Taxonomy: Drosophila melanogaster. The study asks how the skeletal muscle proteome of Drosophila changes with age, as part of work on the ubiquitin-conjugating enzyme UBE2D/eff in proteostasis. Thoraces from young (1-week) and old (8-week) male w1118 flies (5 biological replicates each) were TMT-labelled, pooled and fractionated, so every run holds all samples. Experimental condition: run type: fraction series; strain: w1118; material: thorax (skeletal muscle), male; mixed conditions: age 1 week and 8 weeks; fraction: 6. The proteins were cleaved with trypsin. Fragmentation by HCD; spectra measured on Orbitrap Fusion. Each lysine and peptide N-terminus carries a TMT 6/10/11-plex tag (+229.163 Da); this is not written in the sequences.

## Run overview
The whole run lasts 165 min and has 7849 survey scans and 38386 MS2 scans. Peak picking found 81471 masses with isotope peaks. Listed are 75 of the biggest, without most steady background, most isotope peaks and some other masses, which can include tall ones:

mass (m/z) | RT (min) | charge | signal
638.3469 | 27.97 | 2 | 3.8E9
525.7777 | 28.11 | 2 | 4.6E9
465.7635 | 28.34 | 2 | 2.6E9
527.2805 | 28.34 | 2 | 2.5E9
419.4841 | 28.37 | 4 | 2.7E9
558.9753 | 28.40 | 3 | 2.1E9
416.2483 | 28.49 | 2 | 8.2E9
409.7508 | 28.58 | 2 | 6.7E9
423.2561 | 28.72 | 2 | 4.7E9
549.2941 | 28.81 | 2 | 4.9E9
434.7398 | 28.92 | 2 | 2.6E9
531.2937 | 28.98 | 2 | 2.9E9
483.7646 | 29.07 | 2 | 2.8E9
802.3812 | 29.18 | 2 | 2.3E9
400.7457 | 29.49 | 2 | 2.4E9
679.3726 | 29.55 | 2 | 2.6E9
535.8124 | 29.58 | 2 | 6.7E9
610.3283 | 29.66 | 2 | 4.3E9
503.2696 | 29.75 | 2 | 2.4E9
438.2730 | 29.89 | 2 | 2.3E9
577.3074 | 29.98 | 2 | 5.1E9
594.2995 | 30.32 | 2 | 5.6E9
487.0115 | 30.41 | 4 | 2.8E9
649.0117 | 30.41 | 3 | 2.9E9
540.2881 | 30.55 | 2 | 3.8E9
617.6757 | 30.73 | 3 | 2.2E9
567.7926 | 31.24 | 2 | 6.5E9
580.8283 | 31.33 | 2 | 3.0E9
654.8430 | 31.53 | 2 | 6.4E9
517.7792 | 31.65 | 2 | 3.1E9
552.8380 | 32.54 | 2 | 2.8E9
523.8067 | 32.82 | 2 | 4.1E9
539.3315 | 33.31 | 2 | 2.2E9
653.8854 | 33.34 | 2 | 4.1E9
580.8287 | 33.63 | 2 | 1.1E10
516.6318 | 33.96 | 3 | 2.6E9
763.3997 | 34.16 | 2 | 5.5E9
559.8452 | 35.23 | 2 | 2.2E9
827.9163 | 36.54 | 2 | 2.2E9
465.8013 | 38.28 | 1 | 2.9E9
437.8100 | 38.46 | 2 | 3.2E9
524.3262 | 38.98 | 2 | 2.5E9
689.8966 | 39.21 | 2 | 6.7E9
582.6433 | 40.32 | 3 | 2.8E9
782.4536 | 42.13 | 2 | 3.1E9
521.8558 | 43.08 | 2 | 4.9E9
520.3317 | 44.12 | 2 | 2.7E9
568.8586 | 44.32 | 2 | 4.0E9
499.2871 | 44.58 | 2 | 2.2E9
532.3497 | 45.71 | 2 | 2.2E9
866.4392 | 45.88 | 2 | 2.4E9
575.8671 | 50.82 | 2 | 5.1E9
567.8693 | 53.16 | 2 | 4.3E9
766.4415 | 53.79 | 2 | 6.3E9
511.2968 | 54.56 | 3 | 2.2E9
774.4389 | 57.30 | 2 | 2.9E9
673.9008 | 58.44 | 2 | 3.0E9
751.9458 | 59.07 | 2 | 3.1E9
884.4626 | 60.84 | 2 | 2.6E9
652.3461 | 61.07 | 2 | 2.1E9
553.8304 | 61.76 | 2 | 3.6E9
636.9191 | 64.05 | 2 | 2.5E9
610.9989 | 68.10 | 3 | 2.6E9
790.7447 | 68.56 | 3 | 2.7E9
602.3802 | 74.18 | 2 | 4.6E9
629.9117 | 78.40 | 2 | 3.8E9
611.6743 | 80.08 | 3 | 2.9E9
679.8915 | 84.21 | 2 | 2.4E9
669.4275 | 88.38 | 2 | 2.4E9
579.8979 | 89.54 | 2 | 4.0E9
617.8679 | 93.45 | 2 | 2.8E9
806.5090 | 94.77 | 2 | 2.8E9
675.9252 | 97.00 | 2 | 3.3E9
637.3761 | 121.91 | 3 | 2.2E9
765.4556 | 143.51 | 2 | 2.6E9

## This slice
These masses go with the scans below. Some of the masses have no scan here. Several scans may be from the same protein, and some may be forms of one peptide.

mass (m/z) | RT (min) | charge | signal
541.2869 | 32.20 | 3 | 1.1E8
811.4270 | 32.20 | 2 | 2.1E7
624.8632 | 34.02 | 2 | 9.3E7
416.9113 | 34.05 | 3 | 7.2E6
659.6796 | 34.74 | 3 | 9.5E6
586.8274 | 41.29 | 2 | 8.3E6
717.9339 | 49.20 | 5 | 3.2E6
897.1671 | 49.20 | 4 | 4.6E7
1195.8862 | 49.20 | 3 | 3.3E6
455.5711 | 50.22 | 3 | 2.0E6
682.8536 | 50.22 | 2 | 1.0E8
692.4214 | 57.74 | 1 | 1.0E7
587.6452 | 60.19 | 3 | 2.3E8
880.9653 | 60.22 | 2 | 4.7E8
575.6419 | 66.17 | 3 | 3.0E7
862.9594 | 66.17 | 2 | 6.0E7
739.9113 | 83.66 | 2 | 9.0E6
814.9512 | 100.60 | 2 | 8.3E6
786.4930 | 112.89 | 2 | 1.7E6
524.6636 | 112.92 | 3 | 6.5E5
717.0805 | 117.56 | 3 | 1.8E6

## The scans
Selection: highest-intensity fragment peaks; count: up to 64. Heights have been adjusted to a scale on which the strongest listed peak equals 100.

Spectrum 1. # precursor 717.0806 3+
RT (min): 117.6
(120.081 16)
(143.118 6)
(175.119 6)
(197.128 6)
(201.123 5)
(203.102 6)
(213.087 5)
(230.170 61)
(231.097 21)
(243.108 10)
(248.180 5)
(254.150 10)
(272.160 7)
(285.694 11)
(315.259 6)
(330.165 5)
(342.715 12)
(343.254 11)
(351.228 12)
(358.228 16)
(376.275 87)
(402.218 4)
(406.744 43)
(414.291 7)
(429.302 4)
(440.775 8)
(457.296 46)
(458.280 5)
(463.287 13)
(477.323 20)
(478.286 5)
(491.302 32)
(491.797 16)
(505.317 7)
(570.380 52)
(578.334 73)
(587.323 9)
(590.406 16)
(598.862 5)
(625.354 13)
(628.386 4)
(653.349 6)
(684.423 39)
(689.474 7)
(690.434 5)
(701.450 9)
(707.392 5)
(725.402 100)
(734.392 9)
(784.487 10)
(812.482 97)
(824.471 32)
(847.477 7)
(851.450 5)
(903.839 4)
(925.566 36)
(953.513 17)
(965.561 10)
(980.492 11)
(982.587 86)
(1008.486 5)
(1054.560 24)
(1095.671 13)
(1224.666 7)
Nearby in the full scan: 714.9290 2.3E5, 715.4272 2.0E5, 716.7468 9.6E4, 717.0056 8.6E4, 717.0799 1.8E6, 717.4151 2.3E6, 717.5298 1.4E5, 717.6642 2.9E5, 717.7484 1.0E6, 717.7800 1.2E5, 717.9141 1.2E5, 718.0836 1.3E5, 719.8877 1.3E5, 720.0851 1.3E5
Matches:
- QVLNQLGITEVFSDK 99%
From: Serpin 42Dc, isoform A (Spn42Dc, A1Z6R4)
Peak annotations:
| m/z | ion |
|---|---|
| 120.081 | imm F |
| 203.102 | internal-TE-CO |
| 213.087 | internal-TE-H2O |
| 230.170 | whole tag |
| 231.097 | internal-TE |
| 243.108 | internal-NQ |
| 254.150 | internal-GIT-H2O |
| 272.160 | internal-GIT |
| 330.165 | internal-TEV |
| 358.228 | b1 |
| 376.275 | y1 |
| 429.302 | a2 |
| 457.296 | b2 |
| 491.302 | y2 |
| 570.380 | b3 |
| 578.334 | y3 |
| 684.423 | b4 |
| 707.392 | y4-H2O |
| 725.402 | y4 |
| 784.487 | a5 |
| 812.482 | b5 |
| 824.471 | y5 |
| 925.566 | b6 |
| 953.513 | y6 |
| 965.561 | b7-NH3 |
| 982.587 | b7 |
| 1054.560 | y7 |
| 1095.671 | b8 |
| 1224.666 | y9 |

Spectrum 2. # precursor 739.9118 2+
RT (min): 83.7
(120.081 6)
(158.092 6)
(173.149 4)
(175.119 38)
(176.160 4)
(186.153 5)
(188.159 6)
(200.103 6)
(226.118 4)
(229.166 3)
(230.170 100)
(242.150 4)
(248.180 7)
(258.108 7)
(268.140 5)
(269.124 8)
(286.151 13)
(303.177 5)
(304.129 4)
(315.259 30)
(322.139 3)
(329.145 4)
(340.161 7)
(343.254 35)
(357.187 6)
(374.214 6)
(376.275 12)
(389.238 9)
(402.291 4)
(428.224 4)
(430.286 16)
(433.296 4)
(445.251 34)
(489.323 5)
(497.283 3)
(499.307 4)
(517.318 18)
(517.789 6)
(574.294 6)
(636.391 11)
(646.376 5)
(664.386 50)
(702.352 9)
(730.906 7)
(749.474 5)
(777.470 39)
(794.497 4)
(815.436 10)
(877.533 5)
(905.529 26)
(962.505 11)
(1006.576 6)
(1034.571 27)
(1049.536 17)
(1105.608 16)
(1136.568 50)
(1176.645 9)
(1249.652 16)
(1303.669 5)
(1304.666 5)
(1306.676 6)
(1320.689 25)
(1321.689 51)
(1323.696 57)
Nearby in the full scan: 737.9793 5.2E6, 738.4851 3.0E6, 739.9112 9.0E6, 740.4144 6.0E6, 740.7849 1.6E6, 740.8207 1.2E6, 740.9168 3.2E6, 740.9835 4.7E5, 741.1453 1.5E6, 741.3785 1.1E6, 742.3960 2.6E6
Matches:
- LSSFLQEAAQR 99%
From: Sarcolemmal membrane-associated protein (CG17494-RB, B5RJH6)
Peak annotations:
| m/z | ion |
|---|---|
| 120.081 | imm F |
| 158.092 | y1-NH3 |
| 175.119 | y1 |
| 200.103 | internal-AQ |
| 230.170 | whole tag |
| 242.150 | internal-LQ |
| 258.108 | internal-QE |
| 286.151 | y2-NH3 |
| 303.177 | y2 |
| 304.129 | internal-SSF-H2O |
| 315.259 | a1 |
| 322.139 | internal-SSF |
| 329.145 | internal-QEA |
| 343.254 | b1 |
| 357.187 | y3-NH3 |
| 374.214 | y3 |
| 402.291 | a2 |
| 428.224 | y4-NH3 |
| 430.286 | b2 |
| 445.251 | y4 |
| 489.323 | a3 |
| 499.307 | b3-H2O |
| 517.318 | b3 |
| 574.294 | y5 |
| 636.391 | a4 |
| 646.376 | b4-H2O |
| 664.386 | b4 |
| 702.352 | y6 |
| 730.906 | parent-H2O 2+ |
| 749.474 | a5 |
| 777.470 | b5 |
| 815.436 | y7 |
| 877.533 | a6 |
| 905.529 | b6 |
| 962.505 | y8 |
| 1006.576 | a7 |
| 1034.571 | b7 |
| 1049.536 | y9 |
| 1105.608 | b8 |
| 1136.568 | y10 |
| 1176.645 | b9 |

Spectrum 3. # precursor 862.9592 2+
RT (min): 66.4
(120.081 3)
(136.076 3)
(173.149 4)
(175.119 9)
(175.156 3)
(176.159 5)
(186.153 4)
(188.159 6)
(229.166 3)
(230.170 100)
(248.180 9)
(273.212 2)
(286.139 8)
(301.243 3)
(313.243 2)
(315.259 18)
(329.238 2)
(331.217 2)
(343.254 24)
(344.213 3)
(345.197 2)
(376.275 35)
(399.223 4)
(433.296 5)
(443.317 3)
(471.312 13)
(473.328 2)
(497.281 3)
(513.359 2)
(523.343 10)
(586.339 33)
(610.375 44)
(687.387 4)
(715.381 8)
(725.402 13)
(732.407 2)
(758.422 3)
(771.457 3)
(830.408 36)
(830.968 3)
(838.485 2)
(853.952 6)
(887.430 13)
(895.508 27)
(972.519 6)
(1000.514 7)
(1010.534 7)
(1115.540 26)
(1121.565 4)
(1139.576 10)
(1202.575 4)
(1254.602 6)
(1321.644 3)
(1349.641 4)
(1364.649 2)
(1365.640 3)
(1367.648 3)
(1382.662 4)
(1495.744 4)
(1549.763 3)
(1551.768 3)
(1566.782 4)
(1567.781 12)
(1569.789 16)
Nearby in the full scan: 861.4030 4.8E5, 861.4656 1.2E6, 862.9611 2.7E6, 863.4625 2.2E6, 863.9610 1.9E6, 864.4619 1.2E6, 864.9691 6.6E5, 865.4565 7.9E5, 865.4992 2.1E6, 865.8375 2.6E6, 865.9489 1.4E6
Matches:
- LQDEDGIDSFK 99%
From: RE74917p (tobi, Q9VBR6)
Peak annotations:
| m/z | ion |
|---|---|
| 120.081 | imm F |
| 230.170 | whole tag |
| 286.139 | internal-DGI |
| 315.259 | a1 |
| 343.254 | b1 |
| 376.275 | y1 |
| 443.317 | a2 |
| 471.312 | b2 |
| 523.343 | y2 |
| 586.339 | b3 |
| 610.375 | y3 |
| 687.387 | a4 |
| 715.381 | b4 |
| 725.402 | y4 |
| 830.408 | b5 |
| 838.485 | y5 |
| 853.952 | parent-H2O 2+ |
| 887.430 | b6 |
| 895.508 | y6 |
| 972.519 | a7 |
| 1000.514 | b7 |
| 1010.534 | y7 |
| 1115.540 | b8 |
| 1121.565 | y8-H2O |
| 1139.576 | y8 |
| 1202.575 | b9 |
| 1254.602 | y9 |
| 1321.644 | a10 |
| 1349.641 | b10 |
| 1364.649 | y10-H2O |
| 1365.640 | y10-NH3 |
| 1382.662 | y10 |

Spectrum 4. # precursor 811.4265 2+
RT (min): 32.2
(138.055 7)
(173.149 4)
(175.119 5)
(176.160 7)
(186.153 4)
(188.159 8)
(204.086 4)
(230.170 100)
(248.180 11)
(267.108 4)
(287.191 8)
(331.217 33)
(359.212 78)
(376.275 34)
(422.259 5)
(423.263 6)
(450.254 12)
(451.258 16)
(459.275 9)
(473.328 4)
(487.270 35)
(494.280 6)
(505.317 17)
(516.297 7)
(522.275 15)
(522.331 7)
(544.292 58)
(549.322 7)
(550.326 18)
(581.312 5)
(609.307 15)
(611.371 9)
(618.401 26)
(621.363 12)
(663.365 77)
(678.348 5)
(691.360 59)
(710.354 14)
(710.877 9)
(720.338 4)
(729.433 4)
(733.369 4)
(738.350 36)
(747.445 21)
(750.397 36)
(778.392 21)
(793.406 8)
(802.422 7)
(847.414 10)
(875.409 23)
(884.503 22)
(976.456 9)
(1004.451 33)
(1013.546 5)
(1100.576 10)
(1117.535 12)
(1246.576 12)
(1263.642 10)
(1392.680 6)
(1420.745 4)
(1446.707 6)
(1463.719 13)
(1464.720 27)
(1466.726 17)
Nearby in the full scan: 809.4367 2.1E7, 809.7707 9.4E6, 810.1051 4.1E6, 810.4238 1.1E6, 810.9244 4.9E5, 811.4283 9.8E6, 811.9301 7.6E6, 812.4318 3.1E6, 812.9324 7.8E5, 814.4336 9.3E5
Matches:
- EYSEHELEK 99%
From: Glutamate dehydrogenase, mitochondrial (Gdh, P54385)
Peak annotations:
| m/z | ion |
|---|---|
| 230.170 | whole tag |
| 331.217 | a1 |
| 359.212 | b1 |
| 376.275 | y1 |
| 494.280 | a2 |
| 505.317 | y2 |
| 522.275 | b2 |
| 581.312 | a3 |
| 609.307 | b3 |
| 618.401 | y3 |
| 710.354 | a4 |
| 720.338 | b4-H2O |
| 729.433 | y4-H2O |
| 738.350 | b4 |
| 747.445 | y4 |
| 802.422 | parent-H2O 2+ |
| 847.414 | a5 |
| 875.409 | b5 |
| 884.503 | y5 |
| 976.456 | a6 |
| 1004.451 | b6 |
| 1013.546 | y6 |
| 1100.576 | y7 |
| 1117.535 | b7 |
| 1246.576 | b8 |
| 1263.642 | y8 |

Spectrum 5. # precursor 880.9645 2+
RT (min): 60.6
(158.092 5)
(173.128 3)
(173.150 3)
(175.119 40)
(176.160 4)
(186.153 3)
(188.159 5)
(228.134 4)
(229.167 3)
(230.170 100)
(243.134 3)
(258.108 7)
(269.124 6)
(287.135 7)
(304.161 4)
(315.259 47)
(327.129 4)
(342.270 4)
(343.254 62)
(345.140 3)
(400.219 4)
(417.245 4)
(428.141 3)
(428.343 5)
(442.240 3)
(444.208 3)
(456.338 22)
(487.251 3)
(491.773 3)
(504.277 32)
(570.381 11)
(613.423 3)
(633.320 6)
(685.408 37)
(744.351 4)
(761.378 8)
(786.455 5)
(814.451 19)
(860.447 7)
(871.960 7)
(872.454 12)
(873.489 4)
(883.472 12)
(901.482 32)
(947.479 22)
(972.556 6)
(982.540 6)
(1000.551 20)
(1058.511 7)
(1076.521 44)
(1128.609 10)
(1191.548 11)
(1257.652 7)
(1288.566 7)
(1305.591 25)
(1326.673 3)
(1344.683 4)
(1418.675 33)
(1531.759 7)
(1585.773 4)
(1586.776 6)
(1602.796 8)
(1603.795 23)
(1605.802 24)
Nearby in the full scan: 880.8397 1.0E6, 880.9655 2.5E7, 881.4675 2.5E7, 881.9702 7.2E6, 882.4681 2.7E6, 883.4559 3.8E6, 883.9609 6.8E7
Matches:
- IINDESVQESLER 99%
From: Glutamate dehydrogenase, mitochondrial (Gdh, P54385)
Peak annotations:
| m/z | ion |
|---|---|
| 158.092 | y1-NH3 |
| 175.119 | y1 |
| 228.134 | internal-IN |
| 230.170 | whole tag |
| 243.134 | internal-LE |
| 258.108 | internal-QE |
| 287.135 | y2-NH3 |
| 304.161 | y2 |
| 315.259 | a1 |
| 327.129 | internal-QES-H2O |
| 343.254 | b1 |
| 345.140 | internal-QES |
| 400.219 | y3-NH3 |
| 417.245 | y3 |
| 428.343 | a2 |
| 444.208 | internal-ESVQ |
| 456.338 | b2 |
| 487.251 | y4-NH3 |
| 504.277 | y4 |
| 570.381 | b3 |
| 633.320 | y5 |
| 685.408 | b4 |
| 744.351 | y6-NH3 |
| 761.378 | y6 |
| 786.455 | a5 |
| 814.451 | b5 |
| 860.447 | y7 |
| 871.960 | parent-H2O 2+ |
| 872.454 | parent-NH3 2+ |
| 873.489 | a6 |
| 883.472 | b6-H2O |
| 901.482 | b6 |
| 947.479 | y8 |
| 972.556 | a7 |
| 982.540 | b7-H2O |
| 1000.551 | b7 |
| 1058.511 | y9-H2O |
| 1076.521 | y9 |
| 1128.609 | b8 |
| 1191.548 | y10 |
| 1257.652 | b9 |
| 1288.566 | y11-NH3 |
| 1305.591 | y11 |
| 1326.673 | b10-H2O |
| 1344.683 | b10 |
| 1418.675 | y12 |

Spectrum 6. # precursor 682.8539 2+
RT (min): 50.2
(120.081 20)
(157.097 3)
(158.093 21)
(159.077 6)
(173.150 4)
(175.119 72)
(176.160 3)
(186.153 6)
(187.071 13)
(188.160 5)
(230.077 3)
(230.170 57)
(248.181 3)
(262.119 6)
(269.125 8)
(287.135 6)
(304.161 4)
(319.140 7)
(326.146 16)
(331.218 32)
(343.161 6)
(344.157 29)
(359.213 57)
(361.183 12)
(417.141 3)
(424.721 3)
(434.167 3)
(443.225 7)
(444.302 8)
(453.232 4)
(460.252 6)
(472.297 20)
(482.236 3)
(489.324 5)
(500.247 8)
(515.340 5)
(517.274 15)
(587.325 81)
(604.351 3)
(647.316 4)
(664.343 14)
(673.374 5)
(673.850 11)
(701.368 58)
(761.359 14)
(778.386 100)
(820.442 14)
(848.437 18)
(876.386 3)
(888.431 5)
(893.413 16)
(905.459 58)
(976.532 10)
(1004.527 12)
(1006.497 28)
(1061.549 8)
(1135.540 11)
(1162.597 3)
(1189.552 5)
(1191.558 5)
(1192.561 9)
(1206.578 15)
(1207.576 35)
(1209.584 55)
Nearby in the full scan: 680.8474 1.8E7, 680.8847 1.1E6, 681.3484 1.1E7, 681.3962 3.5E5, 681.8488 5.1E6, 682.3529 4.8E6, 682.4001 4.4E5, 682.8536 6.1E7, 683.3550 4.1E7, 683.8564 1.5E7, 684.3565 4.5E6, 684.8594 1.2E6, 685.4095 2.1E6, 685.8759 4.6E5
Matches:
- ELDNFGVGER 99%
From: RE74917p (tobi, Q9VBR6)
Peak annotations:
| m/z | ion |
|---|---|
| 120.081 | imm F |
| 157.097 | internal-GV |
| 158.093 | y1-NH3 |
| 159.077 | internal-GE-CO |
| 175.119 | y1 |
| 187.071 | internal-GE |
| 230.077 | internal-DN |
| 230.170 | whole tag |
| 262.119 | internal-NF |
| 287.135 | y2-NH3 |
| 304.161 | y2 |
| 319.140 | internal-NFG |
| 331.218 | a1 |
| 343.161 | internal-LDN |
| 344.157 | y3-NH3 |
| 359.213 | b1 |
| 361.183 | y3 |
| 434.167 | internal-DNFG |
| 443.225 | y4-NH3 |
| 444.302 | a2 |
| 460.252 | y4 |
| 472.297 | b2 |
| 500.247 | y5-NH3 |
| 517.274 | y5 |
| 587.325 | b3 |
| 647.316 | y6-NH3 |
| 664.343 | y6 |
| 673.374 | a4 |
| 673.850 | parent-H2O 2+ |
| 701.368 | b4 |
| 761.359 | y7-NH3 |
| 778.386 | y7 |
| 820.442 | a5 |
| 848.437 | b5 |
| 876.386 | y8-NH3 |
| 888.431 | b6-NH3 |
| 893.413 | y8 |
| 905.459 | b6 |
| 976.532 | a7 |
| 1004.527 | b7 |
| 1006.497 | y9 |
| 1061.549 | b8 |

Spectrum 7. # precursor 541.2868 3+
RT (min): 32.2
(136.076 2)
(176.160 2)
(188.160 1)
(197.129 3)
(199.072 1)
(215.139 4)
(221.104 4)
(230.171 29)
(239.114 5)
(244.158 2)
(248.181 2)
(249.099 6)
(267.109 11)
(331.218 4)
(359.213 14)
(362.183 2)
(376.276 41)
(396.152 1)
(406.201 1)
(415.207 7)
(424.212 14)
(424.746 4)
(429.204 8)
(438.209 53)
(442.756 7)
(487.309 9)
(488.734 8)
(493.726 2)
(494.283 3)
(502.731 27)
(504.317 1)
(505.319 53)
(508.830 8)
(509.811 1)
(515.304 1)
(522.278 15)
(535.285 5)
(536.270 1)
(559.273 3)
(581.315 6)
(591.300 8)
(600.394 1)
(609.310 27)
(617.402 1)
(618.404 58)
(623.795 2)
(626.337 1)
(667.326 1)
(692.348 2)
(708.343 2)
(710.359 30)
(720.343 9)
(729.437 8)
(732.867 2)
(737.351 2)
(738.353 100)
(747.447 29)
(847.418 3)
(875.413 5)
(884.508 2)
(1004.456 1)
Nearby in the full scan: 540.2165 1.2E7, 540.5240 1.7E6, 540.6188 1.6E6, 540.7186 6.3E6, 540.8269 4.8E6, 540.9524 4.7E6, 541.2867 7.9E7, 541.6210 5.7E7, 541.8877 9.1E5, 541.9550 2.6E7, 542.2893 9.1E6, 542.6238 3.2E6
Same neutral mass as scan 4, at another charge and at about the same time. The peaks in common include scan 4's b4, b5, b6, y1, y2, y3, y4 and y5.
Matches:
- EYSEHELEK 99%
From: Glutamate dehydrogenase, mitochondrial (Gdh, P54385)
Peak annotations:
| m/z | ion |
|---|---|
| 136.076 | imm Y |
| 230.171 | whole tag |
| 239.114 | internal-EH-CO |
| 244.158 | y2-H2O 2+ |
| 249.099 | internal-EH-H2O |
| 267.109 | internal-EH |
| 331.218 | a1 |
| 359.213 | b1 |
| 376.276 | y1 |
| 396.152 | internal-EHE |
| 429.204 | b5-H2O 2+ |
| 438.209 | b5 2+ |
| 442.756 | y5 2+ |
| 487.309 | y2-H2O |
| 493.726 | b6-H2O 2+ |
| 494.283 | a2 |
| 502.731 | b6 2+ |
| 505.319 | y2 |
| 522.278 | b2 |
| 535.285 | parent-H2O 3+ |
| 559.273 | b7 2+ |
| 581.315 | a3 |
| 591.300 | b3-H2O |
| 600.394 | y3-H2O |
| 609.310 | b3 |
| 618.404 | y3 |
| 623.795 | b8 2+ |
| 710.359 | a4 |
| 720.343 | b4-H2O |
| 729.437 | y4-H2O |
| 738.353 | b4 |
| 747.447 | y4 |
| 847.418 | a5 |
| 875.413 | b5 |
| 884.508 | y5 |
| 1004.456 | b6 |

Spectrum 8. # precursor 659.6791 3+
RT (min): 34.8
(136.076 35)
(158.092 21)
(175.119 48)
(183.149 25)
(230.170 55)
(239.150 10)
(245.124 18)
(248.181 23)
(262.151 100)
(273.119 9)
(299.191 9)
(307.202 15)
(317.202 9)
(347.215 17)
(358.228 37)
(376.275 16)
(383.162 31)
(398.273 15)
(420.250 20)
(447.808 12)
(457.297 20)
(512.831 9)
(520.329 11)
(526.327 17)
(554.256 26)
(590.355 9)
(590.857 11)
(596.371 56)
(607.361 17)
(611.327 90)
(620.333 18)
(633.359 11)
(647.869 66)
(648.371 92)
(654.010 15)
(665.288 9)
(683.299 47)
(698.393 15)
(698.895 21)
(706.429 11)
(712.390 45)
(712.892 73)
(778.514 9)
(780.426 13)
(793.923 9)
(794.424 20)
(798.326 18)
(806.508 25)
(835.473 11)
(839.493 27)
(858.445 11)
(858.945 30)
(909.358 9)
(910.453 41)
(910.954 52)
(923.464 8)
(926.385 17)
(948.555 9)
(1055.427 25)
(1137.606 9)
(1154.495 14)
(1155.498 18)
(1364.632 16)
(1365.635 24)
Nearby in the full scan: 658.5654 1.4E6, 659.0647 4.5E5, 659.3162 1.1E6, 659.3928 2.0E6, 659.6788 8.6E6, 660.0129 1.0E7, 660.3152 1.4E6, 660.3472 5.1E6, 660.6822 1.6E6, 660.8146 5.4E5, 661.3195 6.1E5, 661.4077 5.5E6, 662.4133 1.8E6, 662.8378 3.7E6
Matches:
- QVRPIVEQDEYESR 99%
From: Oxysterol-binding protein (CG1513-RA, D3DMG7)
Peak annotations:
| m/z | ion |
|---|---|
| 136.076 | imm Y |
| 158.092 | y1-NH3 |
| 175.119 | y1 |
| 230.170 | whole tag |
| 245.124 | y2-NH3 |
| 262.151 | y2 |
| 307.202 | b3 2+ |
| 347.215 | b4-NH3 2+ |
| 358.228 | b1 |
| 457.297 | b2 |
| 526.327 | b7 2+ |
| 554.256 | y4 |
| 590.355 | b8 2+ |
| 590.857 | b8 2+ 13C |
| 596.371 | b3-NH3 |
| 647.869 | b9 2+ |
| 648.371 | b9 2+ 13C |
| 654.010 | parent-NH3 3+ |
| 665.288 | y5-H2O |
| 683.299 | y5 |
| 712.390 | b10 2+ |
| 712.892 | b10 2+ 13C |
| 793.923 | b11 2+ |
| 798.326 | y6 |
| 806.508 | b5-NH3 |
| 858.445 | b12 2+ |
| 909.358 | y7-NH3 |
| 926.385 | y7 |
| 1055.427 | y8 |
| 1154.495 | y9 |
| 1155.498 | y9 13C |
| 1364.632 | y11 |
| 1365.635 | y11 13C |

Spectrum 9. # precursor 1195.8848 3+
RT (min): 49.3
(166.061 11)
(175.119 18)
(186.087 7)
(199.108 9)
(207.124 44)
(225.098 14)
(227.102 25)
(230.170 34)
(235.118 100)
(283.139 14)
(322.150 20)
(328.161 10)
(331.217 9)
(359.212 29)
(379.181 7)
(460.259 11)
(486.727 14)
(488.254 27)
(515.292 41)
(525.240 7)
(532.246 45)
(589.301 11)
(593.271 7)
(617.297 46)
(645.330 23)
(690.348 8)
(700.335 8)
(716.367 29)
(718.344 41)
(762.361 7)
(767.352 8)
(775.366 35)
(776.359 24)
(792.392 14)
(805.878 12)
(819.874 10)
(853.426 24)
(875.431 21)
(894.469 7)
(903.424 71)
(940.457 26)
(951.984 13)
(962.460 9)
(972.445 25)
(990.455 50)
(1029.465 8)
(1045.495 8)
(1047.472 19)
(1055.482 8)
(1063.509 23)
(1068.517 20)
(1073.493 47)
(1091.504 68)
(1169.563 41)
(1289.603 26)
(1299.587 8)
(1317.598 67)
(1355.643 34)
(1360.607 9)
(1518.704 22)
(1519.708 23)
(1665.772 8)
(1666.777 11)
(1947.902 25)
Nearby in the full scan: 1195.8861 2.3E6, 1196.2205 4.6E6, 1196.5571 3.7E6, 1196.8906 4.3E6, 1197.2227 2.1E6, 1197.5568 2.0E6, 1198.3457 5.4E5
Matches:
- EEETGQSTPEPHSPANFYWTQSHAIGGNER 99%
From: Isoform E of PDZ and LIM domain protein Zasp (Zasp52, A1ZA47-4) (or a close relative)
Peak annotations:
| m/z | ion |
|---|---|
| 175.119 | y1 |
| 186.087 | internal-GQ |
| 199.108 | internal-TP |
| 207.124 | internal-PH-CO |
| 225.098 | internal-HS |
| 227.102 | internal-PE |
| 230.170 | whole tag |
| 235.118 | internal-PH |
| 283.139 | internal-PAN |
| 322.150 | internal-PHS |
| 331.217 | a1 |
| 359.212 | b1 |
| 460.259 | a2 |
| 488.254 | b2 |
| 532.246 | y5 |
| 589.301 | a3 |
| 593.271 | internal-PANFY |
| 617.297 | b3 |
| 645.330 | y6 |
| 690.348 | a4 |
| 700.335 | b4-H2O |
| 716.367 | y7 |
| 718.344 | b4 |
| 767.352 | b12-H2O 2+ |
| 775.366 | b5 |
| 776.359 | b12 2+ |
| 819.874 | b13 2+ |
| 853.426 | y8 |
| 875.431 | a6 |
| 903.424 | b6 |
| 940.457 | y9 |
| 962.460 | a7 |
| 972.445 | b7-H2O |
| 990.455 | b7 |
| 1063.509 | a8 |
| 1068.517 | y10 |
| 1073.493 | b8-H2O |
| 1091.504 | b8 |
| 1169.563 | y11 |
| 1289.603 | y23-H2O 2+ |
| 1299.587 | b10-H2O |
| 1317.598 | b10 |
| 1355.643 | y12 |
| 1518.704 | y13 |
| 1519.708 | y13 13C |
| 1665.772 | y14 |
| 1666.777 | y14 13C |
| 1947.902 | y17 |

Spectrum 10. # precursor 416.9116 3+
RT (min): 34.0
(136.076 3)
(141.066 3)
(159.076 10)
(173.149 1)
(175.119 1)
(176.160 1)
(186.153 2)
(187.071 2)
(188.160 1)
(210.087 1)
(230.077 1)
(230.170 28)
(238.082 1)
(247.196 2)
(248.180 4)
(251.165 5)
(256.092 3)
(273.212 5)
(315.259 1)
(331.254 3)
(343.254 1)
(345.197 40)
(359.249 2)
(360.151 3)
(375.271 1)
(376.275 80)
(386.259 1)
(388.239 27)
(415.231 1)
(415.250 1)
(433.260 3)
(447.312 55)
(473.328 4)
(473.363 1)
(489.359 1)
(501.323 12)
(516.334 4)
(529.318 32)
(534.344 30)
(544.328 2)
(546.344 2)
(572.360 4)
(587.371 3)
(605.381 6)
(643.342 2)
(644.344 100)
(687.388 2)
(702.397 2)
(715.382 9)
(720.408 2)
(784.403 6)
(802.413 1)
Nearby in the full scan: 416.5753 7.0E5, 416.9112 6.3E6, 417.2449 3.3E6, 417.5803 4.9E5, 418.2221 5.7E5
Matches:
- DAIDASAK 99%
From: RE12410p (Dmel\CG10911, Q7JW48)
Peak annotations:
| m/z | ion |
|---|---|
| 141.066 | internal-AS-H2O |
| 159.076 | internal-AS |
| 187.071 | internal-DA |
| 230.170 | whole tag |
| 345.197 | b1 |
| 359.249 | y1-NH3 |
| 376.275 | y1 |
| 388.239 | a2 |
| 447.312 | y2 |
| 501.323 | a3 |
| 516.334 | y3-H2O |
| 529.318 | b3 |
| 534.344 | y3 |
| 587.371 | y4-H2O |
| 605.381 | y4 |
| 644.344 | b4 |
| 687.388 | a5 |
| 702.397 | y5-H2O |
| 715.382 | b5 |
| 720.408 | y5 |
| 784.403 | b6-H2O |
| 802.413 | b6 |

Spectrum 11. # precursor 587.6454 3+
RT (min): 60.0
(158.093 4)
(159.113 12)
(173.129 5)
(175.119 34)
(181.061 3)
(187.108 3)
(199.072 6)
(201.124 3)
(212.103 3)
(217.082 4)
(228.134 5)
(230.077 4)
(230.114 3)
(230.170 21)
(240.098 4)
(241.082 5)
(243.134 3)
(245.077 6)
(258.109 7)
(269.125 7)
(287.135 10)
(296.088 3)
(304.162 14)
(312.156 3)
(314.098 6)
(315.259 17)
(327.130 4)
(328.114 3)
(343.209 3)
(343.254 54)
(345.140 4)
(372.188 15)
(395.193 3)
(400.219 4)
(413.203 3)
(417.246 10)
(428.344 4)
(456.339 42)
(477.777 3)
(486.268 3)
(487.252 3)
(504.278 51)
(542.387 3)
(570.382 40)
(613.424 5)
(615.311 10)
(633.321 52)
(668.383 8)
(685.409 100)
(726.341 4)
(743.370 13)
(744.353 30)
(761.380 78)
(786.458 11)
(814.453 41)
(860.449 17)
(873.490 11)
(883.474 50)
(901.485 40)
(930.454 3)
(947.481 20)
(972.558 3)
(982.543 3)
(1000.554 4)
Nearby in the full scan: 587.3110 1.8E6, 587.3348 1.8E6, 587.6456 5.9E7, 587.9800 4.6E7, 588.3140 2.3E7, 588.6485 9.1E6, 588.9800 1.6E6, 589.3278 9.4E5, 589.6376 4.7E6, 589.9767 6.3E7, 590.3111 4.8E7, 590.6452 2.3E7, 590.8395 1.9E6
The same neutral mass as scan 5, in a different charge state. Shared peaks include that scan's y1, y2, y3, y4, y5, y6, y7 and y8.
Matches:
- IINDESVQESLER 99%
From: Glutamate dehydrogenase, mitochondrial (Gdh, P54385)
Peak annotations:
| m/z | ion |
|---|---|
| 158.093 | y1-NH3 |
| 159.113 | internal-SV-CO |
| 173.129 | internal-SL-CO |
| 175.119 | y1 |
| 187.108 | internal-SV |
| 199.072 | internal-ES-H2O |
| 201.124 | internal-SL |
| 217.082 | internal-ES |
| 228.134 | internal-IN |
| 230.077 | internal-ND |
| 230.114 | internal-QE-CO |
| 230.170 | whole tag |
| 240.098 | internal-QE-H2O |
| 243.134 | internal-LE |
| 245.077 | internal-DE |
| 258.109 | internal-QE |
| 287.135 | y2-NH3 |
| 304.162 | y2 |
| 315.259 | a1 |
| 327.130 | internal-QES-H2O |
| 343.254 | b1 |
| 345.140 | internal-QES |
| 372.188 | y6-H2O 2+ |
| 400.219 | y3-NH3 |
| 417.246 | y3 |
| 428.344 | a2 |
| 456.339 | b2 |
| 486.268 | y4-H2O |
| 487.252 | y4-NH3 |
| 504.278 | y4 |
| 542.387 | a3 |
| 570.382 | b3 |
| 615.311 | y5-H2O |
| 633.321 | y5 |
| 668.383 | b4-NH3 |
| 685.409 | b4 |
| 743.370 | y6-H2O |
| 744.353 | y6-NH3 |
| 761.380 | y6 |
| 786.458 | a5 |
| 814.453 | b5 |
| 860.449 | y7 |
| 873.490 | a6 |
| 883.474 | b6-H2O |
| 901.485 | b6 |
| 930.454 | y8-NH3 |
| 947.481 | y8 |
| 972.558 | a7 |
| 982.543 | b7-H2O |
| 1000.554 | b7 |

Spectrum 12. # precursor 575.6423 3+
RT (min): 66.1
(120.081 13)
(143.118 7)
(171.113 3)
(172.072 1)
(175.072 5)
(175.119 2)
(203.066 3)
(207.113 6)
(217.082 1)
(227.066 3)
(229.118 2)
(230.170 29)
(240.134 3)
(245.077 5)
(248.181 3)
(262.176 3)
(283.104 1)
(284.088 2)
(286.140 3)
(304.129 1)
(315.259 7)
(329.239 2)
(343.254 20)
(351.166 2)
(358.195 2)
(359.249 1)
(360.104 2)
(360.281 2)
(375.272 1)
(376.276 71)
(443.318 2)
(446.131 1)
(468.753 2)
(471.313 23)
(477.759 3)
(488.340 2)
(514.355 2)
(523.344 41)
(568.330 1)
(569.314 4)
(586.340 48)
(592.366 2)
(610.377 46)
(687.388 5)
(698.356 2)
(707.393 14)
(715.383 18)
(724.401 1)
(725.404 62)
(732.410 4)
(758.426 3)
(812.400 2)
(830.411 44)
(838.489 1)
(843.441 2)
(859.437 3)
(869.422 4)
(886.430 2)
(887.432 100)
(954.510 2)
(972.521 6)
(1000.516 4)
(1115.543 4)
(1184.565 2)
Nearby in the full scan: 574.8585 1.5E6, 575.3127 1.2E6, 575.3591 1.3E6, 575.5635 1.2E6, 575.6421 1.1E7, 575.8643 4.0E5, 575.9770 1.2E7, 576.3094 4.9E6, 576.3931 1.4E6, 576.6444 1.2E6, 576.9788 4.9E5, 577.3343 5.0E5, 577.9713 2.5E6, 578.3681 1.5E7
Same neutral mass as scan 3, in a different charge state and at about the same time. Recurring here: that scan's b6, b7, b8, y1, y2, y3, y4 and y5.
Matches:
- LQDEDGIDSFK 99%
From: RE74917p (tobi, Q9VBR6)
Peak annotations:
| m/z | ion |
|---|---|
| 120.081 | imm F |
| 143.118 | internal-GI-CO |
| 171.113 | internal-GI |
| 175.072 | internal-DS-CO |
| 203.066 | internal-DS |
| 217.082 | internal-DE-CO |
| 227.066 | internal-DE-H2O |
| 229.118 | internal-ID |
| 230.170 | whole tag |
| 245.077 | internal-DE |
| 262.176 | y2 2+ |
| 286.140 | internal-DGI |
| 315.259 | a1 |
| 343.254 | b1 |
| 359.249 | y1-NH3 |
| 360.104 | internal-DED |
| 376.276 | y1 |
| 443.318 | a2 |
| 471.313 | b2 |
| 523.344 | y2 |
| 568.330 | b3-H2O |
| 569.314 | b3-NH3 |
| 586.340 | b3 |
| 592.366 | y3-H2O |
| 610.377 | y3 |
| 687.388 | a4 |
| 698.356 | b4-NH3 |
| 707.393 | y4-H2O |
| 715.383 | b4 |
| 725.404 | y4 |
| 812.400 | b5-H2O |
| 830.411 | b5 |
| 838.489 | y5 |
| 859.437 | a6 |
| 869.422 | b6-H2O |
| 887.432 | b6 |
| 972.521 | a7 |
| 1000.516 | b7 |
| 1115.543 | b8 |
| 1184.565 | b9-H2O |

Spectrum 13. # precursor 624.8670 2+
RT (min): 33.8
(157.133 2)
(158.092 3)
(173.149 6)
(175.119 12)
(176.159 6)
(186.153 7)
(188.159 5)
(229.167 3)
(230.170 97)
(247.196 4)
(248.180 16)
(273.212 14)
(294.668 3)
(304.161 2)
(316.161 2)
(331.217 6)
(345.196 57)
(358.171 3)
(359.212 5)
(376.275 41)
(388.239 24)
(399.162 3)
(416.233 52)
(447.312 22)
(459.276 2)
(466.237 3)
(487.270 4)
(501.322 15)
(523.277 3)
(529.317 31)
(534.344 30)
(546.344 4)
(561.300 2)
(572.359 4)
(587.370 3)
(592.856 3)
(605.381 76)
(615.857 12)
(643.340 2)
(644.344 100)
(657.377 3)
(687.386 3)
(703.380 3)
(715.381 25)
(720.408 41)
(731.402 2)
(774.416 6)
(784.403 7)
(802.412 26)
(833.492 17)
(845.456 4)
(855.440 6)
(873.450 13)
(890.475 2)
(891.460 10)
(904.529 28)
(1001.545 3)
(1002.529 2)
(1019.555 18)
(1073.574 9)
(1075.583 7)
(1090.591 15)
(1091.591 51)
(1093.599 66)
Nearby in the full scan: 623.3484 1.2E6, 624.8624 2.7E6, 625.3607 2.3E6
Same neutral mass as scan 10, in a different charge state and at about the same time. The peaks in common include that scan's b4, b5, b6, y1, y2, y3, y4 and y5.
Matches:
- DAIDASAK 90%
From: RE12410p (Dmel\CG10911, Q7JW48)
Peak annotations:
| m/z | ion |
|---|---|
| 230.170 | whole tag |
| 345.196 | b1 |
| 376.275 | y1 |
| 388.239 | a2 |
| 416.233 | b2 |
| 447.312 | y2 |
| 501.322 | a3 |
| 529.317 | b3 |
| 534.344 | y3 |
| 587.370 | y4-H2O |
| 605.381 | y4 |
| 615.857 | parent-H2O 2+ |
| 644.344 | b4 |
| 687.386 | a5 |
| 703.380 | y5-NH3 |
| 715.381 | b5 |
| 720.408 | y5 |
| 774.416 | a6 |
| 784.403 | b6-H2O |
| 802.412 | b6 |
| 833.492 | y6 |
| 845.456 | a7 |
| 855.440 | b7-H2O |
| 873.450 | b7 |
| 904.529 | y7 |

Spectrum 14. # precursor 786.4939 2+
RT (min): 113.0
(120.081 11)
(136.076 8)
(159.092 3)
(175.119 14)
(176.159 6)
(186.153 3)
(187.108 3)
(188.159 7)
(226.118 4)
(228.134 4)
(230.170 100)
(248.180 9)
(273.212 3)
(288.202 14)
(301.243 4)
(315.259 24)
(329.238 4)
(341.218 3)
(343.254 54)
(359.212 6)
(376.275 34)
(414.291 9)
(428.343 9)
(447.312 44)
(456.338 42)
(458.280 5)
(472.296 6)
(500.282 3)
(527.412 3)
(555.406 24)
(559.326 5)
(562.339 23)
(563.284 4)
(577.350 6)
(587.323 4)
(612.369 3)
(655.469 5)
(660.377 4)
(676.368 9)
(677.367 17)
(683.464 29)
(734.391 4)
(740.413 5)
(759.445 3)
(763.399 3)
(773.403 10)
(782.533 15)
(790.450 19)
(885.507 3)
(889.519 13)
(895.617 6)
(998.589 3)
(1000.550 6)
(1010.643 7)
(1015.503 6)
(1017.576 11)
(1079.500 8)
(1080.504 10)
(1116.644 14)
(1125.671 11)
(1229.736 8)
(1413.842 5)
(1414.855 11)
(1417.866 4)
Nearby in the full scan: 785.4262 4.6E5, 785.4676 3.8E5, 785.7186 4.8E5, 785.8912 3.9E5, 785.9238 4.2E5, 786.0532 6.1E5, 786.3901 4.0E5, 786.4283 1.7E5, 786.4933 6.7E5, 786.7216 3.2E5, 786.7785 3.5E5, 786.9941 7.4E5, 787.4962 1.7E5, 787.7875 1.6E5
Matches:
- LIVQVLDDAK 99%
From: TBC1 domain family member 23 (TBC1D23, Q9VPW9)
Peak annotations:
| m/z | ion |
|---|---|
| 228.134 | internal-VQ |
| 230.170 | whole tag |
| 315.259 | a1 |
| 341.218 | internal-IVQ |
| 343.254 | b1 |
| 376.275 | y1 |
| 428.343 | a2 |
| 447.312 | y2 |
| 456.338 | b2 |
| 500.282 | y7-H2O 2+ |
| 527.412 | a3 |
| 555.406 | b3 |
| 562.339 | y3 |
| 655.469 | a4 |
| 677.367 | y4 |
| 683.464 | b4 |
| 782.533 | b5 |
| 790.450 | y5 |
| 889.519 | y6 |
| 895.617 | b6 |
| 1000.550 | y7-NH3 |
| 1010.643 | b7 |
| 1017.576 | y7 |
| 1116.644 | y8 |
| 1125.671 | b8 |
| 1229.736 | y9 |

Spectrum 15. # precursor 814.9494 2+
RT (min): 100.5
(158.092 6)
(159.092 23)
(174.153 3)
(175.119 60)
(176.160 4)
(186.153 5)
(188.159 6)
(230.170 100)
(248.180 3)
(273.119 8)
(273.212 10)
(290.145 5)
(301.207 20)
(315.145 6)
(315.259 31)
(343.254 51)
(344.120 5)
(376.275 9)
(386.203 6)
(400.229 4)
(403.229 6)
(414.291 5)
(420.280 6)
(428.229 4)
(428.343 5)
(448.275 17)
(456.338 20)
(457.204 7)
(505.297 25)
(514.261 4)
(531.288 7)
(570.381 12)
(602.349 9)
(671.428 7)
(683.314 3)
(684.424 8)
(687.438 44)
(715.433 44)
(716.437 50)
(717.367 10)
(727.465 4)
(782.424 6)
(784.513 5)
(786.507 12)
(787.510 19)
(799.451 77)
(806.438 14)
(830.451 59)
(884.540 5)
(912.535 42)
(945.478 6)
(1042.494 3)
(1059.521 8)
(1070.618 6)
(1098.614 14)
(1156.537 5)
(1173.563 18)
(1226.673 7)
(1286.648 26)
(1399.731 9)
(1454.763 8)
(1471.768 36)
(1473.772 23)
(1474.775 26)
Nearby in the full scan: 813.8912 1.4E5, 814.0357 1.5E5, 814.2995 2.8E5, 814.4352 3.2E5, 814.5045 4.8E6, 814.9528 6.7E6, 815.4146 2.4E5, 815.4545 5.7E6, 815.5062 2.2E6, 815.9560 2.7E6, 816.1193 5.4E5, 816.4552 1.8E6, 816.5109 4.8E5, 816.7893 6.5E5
Matches:
- LLNNDLWQLDR 99%
From: Crystallin, isoform A (Crys, Q9VKE2)
Peak annotations:
| m/z | ion |
|---|---|
| 158.092 | y1-NH3 |
| 159.092 | imm W |
| 175.119 | y1 |
| 230.170 | whole tag |
| 273.119 | y2-NH3 |
| 290.145 | y2 |
| 315.145 | internal-WQ |
| 315.259 | a1 |
| 343.254 | b1 |
| 344.120 | internal-NND |
| 386.203 | y3-NH3 |
| 403.229 | y3 |
| 428.229 | internal-LWQ |
| 428.343 | a2 |
| 456.338 | b2 |
| 457.204 | internal-LNND |
| 514.261 | y4-NH3 |
| 531.288 | y4 |
| 570.381 | b3 |
| 684.424 | b4 |
| 717.367 | y5 |
| 782.424 | b5-NH3 |
| 799.451 | b5 |
| 806.438 | parent-NH3 2+ |
| 830.451 | y6 |
| 884.540 | a6 |
| 912.535 | b6 |
| 945.478 | y7 |
| 1042.494 | y8-NH3 |
| 1059.521 | y8 |
| 1070.618 | a7 |
| 1098.614 | b7 |
| 1156.537 | y9-NH3 |
| 1173.563 | y9 |
| 1226.673 | b8 |
| 1286.648 | y10 |

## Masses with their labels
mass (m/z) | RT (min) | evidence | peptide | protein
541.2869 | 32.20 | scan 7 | EYSEHELEK | Gdh
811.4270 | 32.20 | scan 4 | EYSEHELEK | Gdh
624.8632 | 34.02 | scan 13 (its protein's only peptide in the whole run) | DAIDASAK | RE12410p (Q7JW48) (rests on one peptide)
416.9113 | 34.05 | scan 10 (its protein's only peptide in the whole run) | DAIDASAK | RE12410p (Q7JW48) (rests on one peptide)
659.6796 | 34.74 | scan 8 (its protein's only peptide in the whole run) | QVRPIVEQDEYESR | Oxysterol-binding protein (D3DMG7) (rests on one peptide)
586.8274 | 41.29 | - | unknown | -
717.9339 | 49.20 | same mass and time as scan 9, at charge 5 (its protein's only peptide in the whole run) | EEETGQSTPEPHSPANFYWTQSHAIGGNER | Zasp52 (or a close relative) (rests on one peptide)
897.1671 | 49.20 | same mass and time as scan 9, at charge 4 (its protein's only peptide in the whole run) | EEETGQSTPEPHSPANFYWTQSHAIGGNER | Zasp52 (or a close relative) (rests on one peptide)
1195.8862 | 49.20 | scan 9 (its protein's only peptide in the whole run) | EEETGQSTPEPHSPANFYWTQSHAIGGNER | Zasp52 (or a close relative) (rests on one peptide)
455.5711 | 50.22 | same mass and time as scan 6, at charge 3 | ELDNFGVGER | tobi
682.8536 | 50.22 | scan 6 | ELDNFGVGER | tobi
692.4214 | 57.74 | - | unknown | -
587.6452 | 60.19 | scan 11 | IINDESVQESLER | Gdh
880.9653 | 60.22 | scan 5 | IINDESVQESLER | Gdh
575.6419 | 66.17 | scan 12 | LQDEDGIDSFK | tobi
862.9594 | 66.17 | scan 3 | LQDEDGIDSFK | tobi
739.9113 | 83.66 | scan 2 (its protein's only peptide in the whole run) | LSSFLQEAAQR | Sarcolemmal membrane-associated protein (B5RJH6) (rests on one peptide)
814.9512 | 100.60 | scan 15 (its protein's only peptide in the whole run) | LLNNDLWQLDR | Crys (rests on one peptide)
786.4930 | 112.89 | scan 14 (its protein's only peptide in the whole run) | LIVQVLDDAK | TBC1D23 (rests on one peptide)
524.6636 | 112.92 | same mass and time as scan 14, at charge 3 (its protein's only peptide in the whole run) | LIVQVLDDAK | TBC1D23 (rests on one peptide)
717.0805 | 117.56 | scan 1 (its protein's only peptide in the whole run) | QVLNQLGITEVFSDK | Spn42Dc (rests on one peptide)

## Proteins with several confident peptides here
- Scans 3, 6 and 12: 2 peptides of RE74917p (tobi, Q9VBR6). These scans cover residues 161-170 and 394-404 of its 657 residues.
- Scans 4, 5, 7 and 11: 2 peptides of Glutamate dehydrogenase, mitochondrial (Gdh, P54385). These scans cover residues 183-191 and 469-481 of its 562 residues.